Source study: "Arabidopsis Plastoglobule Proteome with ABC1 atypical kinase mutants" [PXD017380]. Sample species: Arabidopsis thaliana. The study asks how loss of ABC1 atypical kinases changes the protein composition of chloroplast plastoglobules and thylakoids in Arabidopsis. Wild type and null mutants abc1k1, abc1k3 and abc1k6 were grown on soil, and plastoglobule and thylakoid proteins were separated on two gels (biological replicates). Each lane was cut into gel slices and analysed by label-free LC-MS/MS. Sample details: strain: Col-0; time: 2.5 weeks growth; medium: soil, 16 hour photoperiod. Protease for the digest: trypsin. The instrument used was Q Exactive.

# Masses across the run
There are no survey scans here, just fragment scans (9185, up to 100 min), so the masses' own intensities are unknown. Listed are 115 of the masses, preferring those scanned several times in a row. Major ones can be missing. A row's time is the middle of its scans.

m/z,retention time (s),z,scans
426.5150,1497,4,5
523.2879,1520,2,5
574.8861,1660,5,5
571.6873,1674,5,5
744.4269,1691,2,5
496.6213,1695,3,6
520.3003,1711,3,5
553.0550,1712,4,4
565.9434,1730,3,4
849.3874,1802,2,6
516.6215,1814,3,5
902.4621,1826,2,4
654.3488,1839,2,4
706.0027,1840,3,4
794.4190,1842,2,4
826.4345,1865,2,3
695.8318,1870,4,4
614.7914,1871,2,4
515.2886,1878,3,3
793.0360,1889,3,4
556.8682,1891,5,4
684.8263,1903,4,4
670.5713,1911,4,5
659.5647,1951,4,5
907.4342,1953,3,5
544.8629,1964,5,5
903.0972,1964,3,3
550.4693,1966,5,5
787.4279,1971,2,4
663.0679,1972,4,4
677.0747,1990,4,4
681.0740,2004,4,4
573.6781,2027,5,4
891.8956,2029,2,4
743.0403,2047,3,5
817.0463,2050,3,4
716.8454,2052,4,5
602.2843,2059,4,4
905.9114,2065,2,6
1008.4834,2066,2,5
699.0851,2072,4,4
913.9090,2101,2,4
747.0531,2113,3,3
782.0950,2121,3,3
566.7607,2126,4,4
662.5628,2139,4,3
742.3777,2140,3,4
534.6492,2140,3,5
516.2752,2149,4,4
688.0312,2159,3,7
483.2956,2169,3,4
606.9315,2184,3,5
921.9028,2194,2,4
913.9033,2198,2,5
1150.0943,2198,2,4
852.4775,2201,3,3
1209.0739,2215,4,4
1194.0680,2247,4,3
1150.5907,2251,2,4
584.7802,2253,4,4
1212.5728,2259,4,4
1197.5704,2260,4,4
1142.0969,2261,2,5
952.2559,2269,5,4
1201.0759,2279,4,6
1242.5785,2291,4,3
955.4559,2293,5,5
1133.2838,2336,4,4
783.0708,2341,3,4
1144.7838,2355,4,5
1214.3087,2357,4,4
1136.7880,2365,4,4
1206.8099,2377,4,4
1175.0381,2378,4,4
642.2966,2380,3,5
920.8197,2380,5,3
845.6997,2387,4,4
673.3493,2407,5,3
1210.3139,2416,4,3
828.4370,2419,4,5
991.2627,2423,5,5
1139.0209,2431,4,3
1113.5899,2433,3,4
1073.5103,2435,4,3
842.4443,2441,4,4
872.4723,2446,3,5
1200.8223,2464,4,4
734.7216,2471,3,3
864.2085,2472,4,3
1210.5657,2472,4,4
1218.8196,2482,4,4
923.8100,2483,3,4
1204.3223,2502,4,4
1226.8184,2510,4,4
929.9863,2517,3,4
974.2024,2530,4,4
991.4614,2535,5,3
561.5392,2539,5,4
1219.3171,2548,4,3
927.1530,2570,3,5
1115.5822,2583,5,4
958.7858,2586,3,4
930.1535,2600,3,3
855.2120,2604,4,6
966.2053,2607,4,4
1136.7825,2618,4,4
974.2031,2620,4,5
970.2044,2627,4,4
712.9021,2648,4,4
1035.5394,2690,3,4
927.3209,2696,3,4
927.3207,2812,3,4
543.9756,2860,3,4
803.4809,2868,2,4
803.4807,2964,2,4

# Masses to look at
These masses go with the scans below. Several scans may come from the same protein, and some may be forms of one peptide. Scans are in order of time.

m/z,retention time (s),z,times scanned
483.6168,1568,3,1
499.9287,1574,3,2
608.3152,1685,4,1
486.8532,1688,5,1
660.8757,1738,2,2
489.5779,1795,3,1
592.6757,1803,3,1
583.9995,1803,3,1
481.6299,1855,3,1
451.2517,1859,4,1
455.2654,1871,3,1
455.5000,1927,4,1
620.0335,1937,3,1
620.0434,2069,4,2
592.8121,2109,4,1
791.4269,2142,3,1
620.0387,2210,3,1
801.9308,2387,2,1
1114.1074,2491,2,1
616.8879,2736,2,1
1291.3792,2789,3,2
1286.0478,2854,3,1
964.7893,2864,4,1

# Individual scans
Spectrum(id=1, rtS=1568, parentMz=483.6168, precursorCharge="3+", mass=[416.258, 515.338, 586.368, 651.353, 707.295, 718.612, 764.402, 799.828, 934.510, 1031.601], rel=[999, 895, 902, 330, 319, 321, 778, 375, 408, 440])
Likeliest peptide: KAPGGAPANVAVGIAR
Certainty: 90%
From: Probable fructokinase-6, chloroplastic (At1g66430, Q9C524)
Peak labels: 416.26 [y4] | 515.34 [y5] | 586.37 [y6] | 764.40 [b9] | 934.51 [b11]

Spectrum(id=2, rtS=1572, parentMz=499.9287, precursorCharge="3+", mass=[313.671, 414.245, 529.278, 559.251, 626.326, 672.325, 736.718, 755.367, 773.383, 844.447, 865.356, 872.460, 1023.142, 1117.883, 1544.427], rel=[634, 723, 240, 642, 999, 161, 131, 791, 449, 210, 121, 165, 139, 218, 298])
Likeliest peptide: RAESDITVPDAPAR
Certainty: 90%
From: Damage-control phosphatase At2g17340 (At2g17340, Q949P3)
Peak labels: 414.25 [y4] | 529.28 [y5] | 626.33 [y6] | 313.67 [y6 2+] | 559.25 [b5] | 672.33 [b6] | 773.38 [b7] | 872.46 [b8] | 755.37 [b7-H2O]

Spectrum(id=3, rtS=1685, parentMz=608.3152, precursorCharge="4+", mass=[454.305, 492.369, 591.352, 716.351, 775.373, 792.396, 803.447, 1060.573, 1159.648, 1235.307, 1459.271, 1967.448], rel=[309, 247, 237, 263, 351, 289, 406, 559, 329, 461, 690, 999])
Likeliest peptide: YETPAHTDIDKVGVTPDHPLPK
Certainty: 60%
From: Carboxyl-terminal-processing peptidase 2, chloroplastic (CTPA2, O23614), if the peptide is right
Peak labels: 454.31 [y4] | 591.35 [y5] | 803.45 [y7] | 1060.57 [y10] | 1159.65 [y11]

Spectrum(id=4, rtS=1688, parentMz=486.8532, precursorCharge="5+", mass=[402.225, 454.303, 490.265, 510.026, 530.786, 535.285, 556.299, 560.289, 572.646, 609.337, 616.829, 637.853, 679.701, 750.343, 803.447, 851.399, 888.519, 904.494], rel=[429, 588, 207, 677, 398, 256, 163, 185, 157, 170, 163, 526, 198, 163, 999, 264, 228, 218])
Likeliest peptide: YETPAHTDIDKVGVTPDHPLPK
Certainty: 60%
From: Carboxyl-terminal-processing peptidase 2, chloroplastic (CTPA2, O23614), if the peptide is right
Peak labels: 454.30 [y4] | 803.45 [y7] | 402.23 [y7 2+] | 904.49 [y8] | 530.79 [y10 2+] | 679.70 [y19 3+] | 560.29 [internal-PDHPL]

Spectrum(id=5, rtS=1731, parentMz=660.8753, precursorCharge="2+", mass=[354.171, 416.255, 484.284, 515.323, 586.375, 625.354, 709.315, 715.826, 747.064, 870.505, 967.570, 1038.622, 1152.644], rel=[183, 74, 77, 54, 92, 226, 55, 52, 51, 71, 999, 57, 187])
Likeliest peptide: APGGAPANVAVGIAR
Certainty: 99%
From: Probable fructokinase-6, chloroplastic (At1g66430, Q9C524)
Peak labels: 416.26 [y4] | 515.32 [y5] | 586.38 [y6] | 870.51 [y9] | 967.57 [y10] | 484.28 [y10 2+] | 1038.62 [y11] | 1152.64 [y13] | 625.35 [y14 2+] | 354.17 [b5]

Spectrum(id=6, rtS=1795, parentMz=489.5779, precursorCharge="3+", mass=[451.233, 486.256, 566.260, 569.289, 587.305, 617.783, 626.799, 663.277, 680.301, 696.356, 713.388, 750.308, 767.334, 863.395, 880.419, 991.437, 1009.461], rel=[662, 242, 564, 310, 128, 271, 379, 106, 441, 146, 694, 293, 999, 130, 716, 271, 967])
Likeliest peptide: TLDKELSNDFER
Certainty: 99%
From: Annexin D1 (ANN1, Q9SYT0)
Peak labels: 451.23 [y3] | 566.26 [y4] | 680.30 [y5] | 767.33 [y6] | 880.42 [y7] | 1009.46 [y8] | 569.29 [y9 2+] | 626.80 [y10 2+] | 587.31 [b5] | 663.28 [y5-NH3] | 750.31 [y6-NH3] | 863.40 [y7-NH3] | 486.26 [internal-LDKE]

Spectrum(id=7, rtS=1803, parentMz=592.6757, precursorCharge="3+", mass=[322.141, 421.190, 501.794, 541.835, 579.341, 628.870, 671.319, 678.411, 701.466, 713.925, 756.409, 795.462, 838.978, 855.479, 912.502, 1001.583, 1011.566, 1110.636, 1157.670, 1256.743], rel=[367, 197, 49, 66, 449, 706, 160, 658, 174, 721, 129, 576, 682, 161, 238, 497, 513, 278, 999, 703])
Likeliest peptide: VSYAVVGVYHKDLVVK
Certainty: 99%
From: Anthranilate phosphoribosyltransferase, chloroplastic (PAT1, Q02166)
Peak labels: 701.47 [y6] | 1001.58 [y8] | 1157.67 [y10] | 579.34 [y10 2+] | 1256.74 [y11] | 628.87 [y11 2+] | 678.41 [y12 2+] | 713.93 [y13 2+] | 795.46 [y14 2+] | 838.98 [y15 2+] | 322.14 [internal-SYA]

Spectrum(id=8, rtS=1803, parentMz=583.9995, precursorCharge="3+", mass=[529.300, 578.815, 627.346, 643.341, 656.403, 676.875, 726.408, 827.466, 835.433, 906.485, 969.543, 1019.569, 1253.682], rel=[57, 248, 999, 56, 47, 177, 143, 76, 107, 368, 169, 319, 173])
Likeliest peptide: NAIVVPHIASASKWTR
Certainty: 90%
From: Glycerate dehydrogenase HPR, peroxisomal (HPR, Q9C9W5)
Peak labels: 835.43 [y7] | 906.49 [y8] | 1019.57 [y9] | 578.82 [y10 2+] | 1253.68 [y11] | 627.35 [y11 2+] | 676.88 [y12 2+] | 726.41 [y13 2+] | 827.47 [b8-NH3]

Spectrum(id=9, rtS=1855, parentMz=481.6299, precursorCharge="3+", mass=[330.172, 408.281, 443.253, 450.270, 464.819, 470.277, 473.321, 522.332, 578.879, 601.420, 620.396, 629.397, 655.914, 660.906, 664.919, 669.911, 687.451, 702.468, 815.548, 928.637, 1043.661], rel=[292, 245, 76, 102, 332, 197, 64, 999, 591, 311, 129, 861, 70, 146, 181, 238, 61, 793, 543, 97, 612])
Likeliest peptide: NATIDILTGLKRK
Certainty: 99%
From: Phosphoglucan phosphatase DSP4, chloroplastic (DSP4, Q9FEB5)
Peak labels: 601.42 [y5] | 702.47 [y6] | 815.55 [y7] | 408.28 [y7 2+] | 928.64 [y8] | 464.82 [y8 2+] | 1043.66 [y9] | 522.33 [y9 2+] | 578.88 [y10 2+] | 629.40 [y11 2+] | 664.92 [y12 2+] | 620.40 [y11-H2O 2+] | 655.91 [y12-H2O 2+] | 443.25 [internal-TIDI]

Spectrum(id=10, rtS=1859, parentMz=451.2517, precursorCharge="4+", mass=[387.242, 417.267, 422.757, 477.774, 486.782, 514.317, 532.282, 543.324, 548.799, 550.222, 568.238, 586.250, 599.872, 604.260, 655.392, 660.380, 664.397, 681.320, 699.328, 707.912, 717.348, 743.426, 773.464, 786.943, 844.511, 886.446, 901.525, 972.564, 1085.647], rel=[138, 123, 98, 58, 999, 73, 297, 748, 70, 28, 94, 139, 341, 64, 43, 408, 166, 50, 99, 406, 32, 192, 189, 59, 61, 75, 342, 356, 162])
Likeliest peptide: GTASASEILAGALKDNKR
Certainty: 99%
From: Carboxyl-terminal-processing peptidase 2, chloroplastic (CTPA2, O23614)
Peak labels: 532.28 [y4] | 660.38 [y5] | 773.46 [y6] | 387.24 [y6 2+] | 844.51 [y7] | 422.76 [y7 2+] | 901.53 [y8] | 972.56 [y9] | 486.78 [y9 2+] | 1085.65 [y10] | 543.32 [y10 2+] | 599.87 [y11 2+] | 664.40 [y12 2+] | 707.91 [y13 2+] | 743.43 [y14 2+] | 786.94 [y15 2+] | 604.26 [b7] | 717.35 [b8] | 477.77 [y9-H2O 2+] | 655.39 [y12-H2O 2+] | 586.25 [b7-H2O] | 699.33 [b8-H2O]

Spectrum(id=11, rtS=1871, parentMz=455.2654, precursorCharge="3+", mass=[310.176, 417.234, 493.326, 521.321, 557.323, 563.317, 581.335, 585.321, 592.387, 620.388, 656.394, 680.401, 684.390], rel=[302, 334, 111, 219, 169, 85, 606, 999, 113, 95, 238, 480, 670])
Likeliest peptide: M[Oxidation]RLPAVVGTLYK
Certainty: 90%
From: Phosphoglucan phosphatase DSP4, chloroplastic (DSP4, Q9FEB5)
Peak labels: 310.18 [y2] | 581.34 [y5] | 680.40 [y6] | 417.23 [b3] | 585.32 [b5] | 684.39 [b6] | 563.32 [y5-H2O] | 521.32 [b5-CH4SO] | 620.39 [b6-CH4SO] | 557.32 [a5] | 656.39 [a6]

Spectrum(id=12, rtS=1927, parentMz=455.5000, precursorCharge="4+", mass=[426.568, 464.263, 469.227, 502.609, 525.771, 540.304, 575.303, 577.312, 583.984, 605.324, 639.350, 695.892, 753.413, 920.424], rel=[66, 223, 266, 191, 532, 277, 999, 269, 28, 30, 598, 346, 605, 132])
Likeliest peptide: AEIDLKVIGEEYQRR
Certainty: 99%
From: Annexin D1 (ANN1, Q9SYT0)
Peak labels: 469.23 [y7 2+] | 525.77 [y8 2+] | 575.30 [y9 2+] | 639.35 [y10 2+] | 426.57 [y10 3+] | 695.89 [y11 2+] | 464.26 [y11 3+] | 753.41 [y12 2+] | 502.61 [y12 3+] | 540.30 [y13 3+] | 605.32 [y4-NH3] | 920.42 [y7-NH3]

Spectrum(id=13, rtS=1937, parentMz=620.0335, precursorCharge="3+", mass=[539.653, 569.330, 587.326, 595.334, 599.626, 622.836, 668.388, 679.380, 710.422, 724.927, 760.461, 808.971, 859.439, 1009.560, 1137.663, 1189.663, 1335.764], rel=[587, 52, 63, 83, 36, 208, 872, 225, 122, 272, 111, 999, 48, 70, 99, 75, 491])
Likeliest peptide: GAIPALPTKEAVHEALLK
Certainty: 90%
From: Probable fructokinase-6, chloroplastic (At1g66430, Q9C524)
Peak labels: 710.42 [y6] | 1009.56 [y9] | 1137.66 [y10] | 569.33 [y10 2+] | 1335.76 [y12] | 668.39 [y12 2+] | 724.93 [y13 2+] | 760.46 [y14 2+] | 808.97 [y15 2+] | 539.65 [y15 3+]

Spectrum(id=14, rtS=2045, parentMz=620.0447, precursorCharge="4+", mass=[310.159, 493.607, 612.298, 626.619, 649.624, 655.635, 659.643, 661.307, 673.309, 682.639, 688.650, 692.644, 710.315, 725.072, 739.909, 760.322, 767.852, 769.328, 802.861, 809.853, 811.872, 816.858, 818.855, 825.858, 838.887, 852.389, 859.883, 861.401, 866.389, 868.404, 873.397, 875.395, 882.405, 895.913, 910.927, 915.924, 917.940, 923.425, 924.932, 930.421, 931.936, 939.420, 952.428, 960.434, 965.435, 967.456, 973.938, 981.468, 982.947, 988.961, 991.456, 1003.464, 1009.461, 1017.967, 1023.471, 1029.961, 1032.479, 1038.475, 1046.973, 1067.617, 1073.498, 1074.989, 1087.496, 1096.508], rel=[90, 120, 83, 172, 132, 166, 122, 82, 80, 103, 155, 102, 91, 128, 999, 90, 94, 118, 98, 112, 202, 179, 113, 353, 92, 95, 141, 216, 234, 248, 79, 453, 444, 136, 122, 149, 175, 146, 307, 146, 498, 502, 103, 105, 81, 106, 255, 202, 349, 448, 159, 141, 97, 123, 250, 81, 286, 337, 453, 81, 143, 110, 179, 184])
Likeliest peptide: no peptide assigned

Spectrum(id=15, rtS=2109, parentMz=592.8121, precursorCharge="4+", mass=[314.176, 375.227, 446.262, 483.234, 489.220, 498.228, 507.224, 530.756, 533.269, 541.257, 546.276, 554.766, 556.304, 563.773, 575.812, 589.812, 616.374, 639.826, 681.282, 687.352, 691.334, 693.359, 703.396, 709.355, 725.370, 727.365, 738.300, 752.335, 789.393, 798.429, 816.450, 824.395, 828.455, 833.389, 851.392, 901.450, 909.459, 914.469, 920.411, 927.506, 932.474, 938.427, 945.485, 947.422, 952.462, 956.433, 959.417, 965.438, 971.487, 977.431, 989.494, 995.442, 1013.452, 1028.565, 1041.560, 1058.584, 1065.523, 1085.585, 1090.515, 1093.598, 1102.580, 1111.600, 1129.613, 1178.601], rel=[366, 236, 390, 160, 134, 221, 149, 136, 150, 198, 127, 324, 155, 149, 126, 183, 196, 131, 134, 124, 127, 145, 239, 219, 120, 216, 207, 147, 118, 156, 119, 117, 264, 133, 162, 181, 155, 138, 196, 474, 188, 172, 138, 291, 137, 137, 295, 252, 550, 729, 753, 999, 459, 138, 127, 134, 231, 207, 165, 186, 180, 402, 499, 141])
Likeliest peptide: LAELSEKGVTTIIGGGDSVAAVEK plus an aluminium ion in place of three protons (+23.958 Da), site not determined
Certainty: 90%
From: Phosphoglycerate kinase 1, chloroplastic (PGK1, Q9LD57)
Peak labels: 375.23 [y3] | 446.26 [y4] | 616.37 [y6] | 703.40 [y7] | 956.43 [y10] | 1013.45 [y11] | 507.22 [y11 2+] | 563.77 [y12 2+] | 971.49 [y20 2+] | 314.18 [b3] | 828.46 [b8] | 927.51 [b9] | 1028.57 [b10] | 1129.61 [b11] | 938.43 [y10-H2O] | 995.44 [y11-H2O] | 498.23 [y11-H2O 2+] | 554.77 [y12-H2O 2+] | 1111.60 [b11-H2O] | 556.30 [b11-H2O 2+]

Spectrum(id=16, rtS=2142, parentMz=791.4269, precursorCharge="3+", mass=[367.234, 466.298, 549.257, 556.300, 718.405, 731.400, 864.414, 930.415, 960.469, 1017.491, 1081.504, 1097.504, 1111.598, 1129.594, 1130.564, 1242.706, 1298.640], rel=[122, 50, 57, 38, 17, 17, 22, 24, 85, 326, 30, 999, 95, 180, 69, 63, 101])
Likeliest peptide: LAELSEKGVTTIIGGGDS[Formyl]VAAVEK
Certainty: 35%
From: Phosphoglycerate kinase 1, chloroplastic (PGK1, Q9LD57), if the peptide is right
Peak labels: 731.40 [y7] | 960.47 [y10] | 1017.49 [y11] | 1130.56 [y12] | 1129.59 [b11] | 1242.71 [b12] | 1111.60 [b11-H2O] | 556.30 [b11-H2O 2+]

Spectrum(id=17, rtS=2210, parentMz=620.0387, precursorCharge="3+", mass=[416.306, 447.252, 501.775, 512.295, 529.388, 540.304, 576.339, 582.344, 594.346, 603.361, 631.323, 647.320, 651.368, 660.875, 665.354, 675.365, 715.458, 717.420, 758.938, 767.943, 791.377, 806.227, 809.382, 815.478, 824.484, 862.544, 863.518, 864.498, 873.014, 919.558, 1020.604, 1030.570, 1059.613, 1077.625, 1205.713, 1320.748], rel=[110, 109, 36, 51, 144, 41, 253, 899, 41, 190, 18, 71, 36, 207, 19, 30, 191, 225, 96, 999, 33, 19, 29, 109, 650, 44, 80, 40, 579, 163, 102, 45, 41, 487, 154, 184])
Likeliest peptide: IPLTLDKGTGFWILKR
Certainty: 99%
From: Phosphoglucan phosphatase DSP4, chloroplastic (DSP4, Q9FEB5)
Peak labels: 416.31 [y3] | 529.39 [y4] | 715.46 [y5] | 862.54 [y6] | 919.56 [y7] | 1020.60 [y8] | 1077.63 [y9] | 1205.71 [y10] | 603.36 [y10 2+] | 1320.75 [y11] | 660.88 [y11 2+] | 717.42 [y12 2+] | 767.94 [y13 2+] | 512.30 [y13 3+] | 824.48 [y14 2+] | 873.01 [y15 2+] | 582.34 [y15 3+] | 665.35 [b12 2+] | 1059.61 [y9-H2O] | 594.35 [y10-H2O 2+] | 758.94 [y13-H2O 2+] | 815.48 [y14-H2O 2+] | 864.50 [y15-NH3 2+] | 540.30 [internal-PLTLD]

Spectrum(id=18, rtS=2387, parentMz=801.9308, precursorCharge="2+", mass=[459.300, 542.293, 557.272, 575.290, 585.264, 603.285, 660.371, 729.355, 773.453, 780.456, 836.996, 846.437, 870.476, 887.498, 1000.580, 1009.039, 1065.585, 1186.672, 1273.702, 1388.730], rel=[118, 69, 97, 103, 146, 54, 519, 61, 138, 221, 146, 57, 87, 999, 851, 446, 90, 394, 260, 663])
Likeliest peptide: TLDSWINISNLAQK
Certainty: 99%
From: Anthranilate phosphoribosyltransferase, chloroplastic (PAT1, Q02166)
Peak labels: 459.30 [y4] | 660.37 [y6] | 773.45 [y7] | 887.50 [y8] | 1000.58 [y9] | 1186.67 [y10] | 1273.70 [y11] | 1388.73 [y12] | 603.29 [b5] | 870.48 [y8-NH3] | 585.26 [b5-H2O] | 575.29 [a5]

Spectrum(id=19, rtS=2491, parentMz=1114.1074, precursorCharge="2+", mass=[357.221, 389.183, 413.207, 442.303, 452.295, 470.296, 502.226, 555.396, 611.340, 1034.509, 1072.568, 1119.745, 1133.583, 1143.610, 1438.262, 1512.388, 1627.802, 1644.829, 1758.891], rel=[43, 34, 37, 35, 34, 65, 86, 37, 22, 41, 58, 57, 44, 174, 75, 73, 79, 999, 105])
Likeliest peptide: IWGLLQSSESFDPAILQPIL
Certainty: 40%
From: Protein ACTIVITY OF BC1 COMPLEX KINASE 3, chloroplastic (ABC1K3, Q9MA15), if the peptide is right
Peak labels: 470.30 [y4] | 1644.83 [b15] | 1627.80 [b15-NH3]

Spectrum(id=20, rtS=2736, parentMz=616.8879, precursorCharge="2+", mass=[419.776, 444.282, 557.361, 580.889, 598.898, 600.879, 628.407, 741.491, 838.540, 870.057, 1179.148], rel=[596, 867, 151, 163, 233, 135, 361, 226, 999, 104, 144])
Likeliest peptide: [Gln->pyro-Glu]-QGLIPLAIPLSK
Certainty: 90%
From: Protein IN CHLOROPLAST ATPASE BIOGENESIS, chloroplastic (PAB, Q94JY0)
Peak labels: 444.28 [y4] | 557.36 [y5] | 628.41 [y6] | 741.49 [y7] | 838.54 [y8] | 419.78 [y8 2+]

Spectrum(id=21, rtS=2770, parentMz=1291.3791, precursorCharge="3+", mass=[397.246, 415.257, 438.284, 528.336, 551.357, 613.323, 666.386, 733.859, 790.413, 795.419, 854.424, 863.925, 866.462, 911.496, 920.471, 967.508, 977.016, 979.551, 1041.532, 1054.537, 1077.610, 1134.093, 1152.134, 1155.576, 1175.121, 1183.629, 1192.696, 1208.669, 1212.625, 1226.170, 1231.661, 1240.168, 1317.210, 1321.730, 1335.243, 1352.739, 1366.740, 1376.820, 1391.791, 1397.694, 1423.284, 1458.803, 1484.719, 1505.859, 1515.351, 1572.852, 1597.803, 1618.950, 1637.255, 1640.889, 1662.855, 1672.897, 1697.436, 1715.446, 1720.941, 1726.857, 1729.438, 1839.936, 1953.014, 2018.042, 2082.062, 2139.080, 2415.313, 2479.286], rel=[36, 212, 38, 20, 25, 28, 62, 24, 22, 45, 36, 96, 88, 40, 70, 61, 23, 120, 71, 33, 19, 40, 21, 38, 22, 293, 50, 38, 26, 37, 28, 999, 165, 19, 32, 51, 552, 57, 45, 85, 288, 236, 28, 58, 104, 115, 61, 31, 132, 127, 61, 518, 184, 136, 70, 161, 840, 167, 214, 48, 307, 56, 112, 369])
Likeliest peptide: VGVAGVM[Oxidation]SHISTGGGASLELLEGKVLPGVIALDEAIPVTV
Certainty: 99%
From: Phosphoglycerate kinase 1, chloroplastic (PGK1, Q9LD57)
Peak labels: 415.26 [y4] | 528.34 [y5] | 854.42 [b9] | 967.51 [b10] | 1054.54 [b11] | 1155.58 [b12] | 1397.69 [b16] | 1484.72 [b17] | 1597.80 [b18] | 1726.86 [b19] | 863.93 [b19 2+] | 1839.94 [b20] | 920.47 [b20 2+] | 1953.01 [b21] | 977.02 [b21 2+] | 2082.06 [b22] | 1041.53 [b22 2+] | 2139.08 [b23] | 1134.09 [b24 2+] | 1183.63 [b25 2+] | 1240.17 [b26 2+] | 1317.21 [b28 2+] | 1366.74 [b29 2+] | 1423.28 [b30 2+] | 1458.80 [b31 2+] | 1515.35 [b32 2+] | 1572.85 [b33 2+] | 1672.90 [b35 2+] | 1729.44 [b36 2+] | 397.25 [y4-H2O] | 733.86 [b17-H2O 2+] | 1662.86 [b19-CH4SO] | 1175.12 [b25-NH3 2+] | 1231.66 [b26-NH3 2+] | 1720.94 [b36-NH3 2+] | 551.36 [internal-PGVIAL]

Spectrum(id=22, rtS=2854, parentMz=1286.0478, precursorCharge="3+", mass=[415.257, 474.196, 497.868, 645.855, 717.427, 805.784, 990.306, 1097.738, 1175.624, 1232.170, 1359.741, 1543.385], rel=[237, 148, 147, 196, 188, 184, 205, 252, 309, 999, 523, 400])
Against scan 21, the neutral mass is about 15.99 Da lighter. The peaks in common include scan 21's y4. Moved by the same mass, divided by the ion's charge: that scan's b25 2+ to 1175.62, b26 2+ to 1232.17.
Likeliest peptide: VGVAGVMSHISTGGGASLELLEGKVLPGVIALDEAIPVTV
Certainty: 60%
From: Phosphoglycerate kinase 1, chloroplastic (PGK1, Q9LD57), if the peptide is right
Peak labels: 415.26 [y4] | 1175.62 [b25 2+] | 1232.17 [b26 2+]

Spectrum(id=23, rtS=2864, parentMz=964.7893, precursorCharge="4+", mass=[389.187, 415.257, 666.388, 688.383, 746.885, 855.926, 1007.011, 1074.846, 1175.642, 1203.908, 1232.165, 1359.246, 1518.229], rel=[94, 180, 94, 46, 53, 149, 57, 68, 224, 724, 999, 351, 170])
Against scan 21, the neutral mass is about 15.99 Da lighter. The peaks in common include that scan's y4. Shifted by that mass, divided by the ion's charge: scan 21's b19 2+ to 855.93, b25 2+ to 1175.64, b26 2+ to 1232.17.
Likeliest peptide: VGVAGVMSHISTGGGASLELLEGKVLPGVIALDEAIPVTV
Certainty: 60%
From: Phosphoglycerate kinase 1, chloroplastic (PGK1, Q9LD57), if the peptide is right
Peak labels: 415.26 [y4] | 1359.25 [y28 2+] | 855.93 [b19 2+] | 1175.64 [b25 2+] | 1232.17 [b26 2+]

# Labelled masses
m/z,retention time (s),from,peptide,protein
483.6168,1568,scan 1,KAPGGAPANVAVGIAR,At1g66430
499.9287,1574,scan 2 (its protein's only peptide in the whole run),RAESDITVPDAPAR,At2g17340 (rests on one peptide)
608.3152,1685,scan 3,YETPAHTDIDKVGVTPDHPLPK (uncertain),"CTPA2, if the peptide is right"
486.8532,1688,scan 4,YETPAHTDIDKVGVTPDHPLPK (uncertain),"CTPA2, if the peptide is right"
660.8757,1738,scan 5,APGGAPANVAVGIAR,At1g66430
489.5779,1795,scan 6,TLDKELSNDFER,ANN1
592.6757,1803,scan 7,VSYAVVGVYHKDLVVK,PAT1
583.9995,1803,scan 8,NAIVVPHIASASKWTR,HPR
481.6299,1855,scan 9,NATIDILTGLKRK,DSP4
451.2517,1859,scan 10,GTASASEILAGALKDNKR,CTPA2
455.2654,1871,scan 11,M[Oxidation]RLPAVVGTLYK,DSP4
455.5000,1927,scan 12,AEIDLKVIGEEYQRR,ANN1
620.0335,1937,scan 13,GAIPALPTKEAVHEALLK,At1g66430
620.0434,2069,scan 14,not assigned,-
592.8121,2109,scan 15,"LAELSEKGVTTIIGGGDSVAAVEK plus an aluminium ion in place of three protons (+23.958 Da), site not determined",PGK1
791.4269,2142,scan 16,LAELSEKGVTTIIGGGDS[Formyl]VAAVEK (only a guess),"PGK1, if the peptide is right"
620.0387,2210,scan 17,IPLTLDKGTGFWILKR,DSP4
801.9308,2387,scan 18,TLDSWINISNLAQK,PAT1
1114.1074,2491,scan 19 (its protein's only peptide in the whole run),IWGLLQSSESFDPAILQPIL (only a guess),"ABC1K3, if the peptide is right (rests on one peptide)"
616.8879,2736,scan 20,[Gln->pyro-Glu]-QGLIPLAIPLSK,PAB
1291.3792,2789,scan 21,VGVAGVM[Oxidation]SHISTGGGASLELLEGKVLPGVIALDEAIPVTV,PGK1
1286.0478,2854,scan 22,VGVAGVMSHISTGGGASLELLEGKVLPGVIALDEAIPVTV (uncertain),"PGK1, if the peptide is right"
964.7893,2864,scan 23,VGVAGVMSHISTGGGASLELLEGKVLPGVIALDEAIPVTV (uncertain),"PGK1, if the peptide is right"

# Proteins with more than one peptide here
- Scans 1, 5 and 13: 3 peptides of Probable fructokinase-6, chloroplastic (At1g66430, Q9C524). These scans cover residues 93-108 and 364-381 of its 384 residues.
- Scans 6 and 12: 2 peptides of Annexin D1 (ANN1, Q9SYT0). These scans cover residues 64-75 and 273-287 of its 317 residues.
- Scans 7 and 18: 2 peptides of Anthranilate phosphoribosyltransferase, chloroplastic (PAT1, Q02166). These scans cover residues 291-306 and 429-442 of its 444 residues.
- Scans 9, 11 and 17: 3 peptides of Phosphoglucan phosphatase DSP4, chloroplastic (DSP4, Q9FEB5). These scans cover residues 174-185, 243-255 and 282-297 of its 379 residues.
- Scans 15 and 21: 2 peptides of Phosphoglycerate kinase 1, chloroplastic (PGK1, Q9LD57). These scans cover residues 418-481 of its 481 residues. Scans 16, 22 and 23 may belong here too.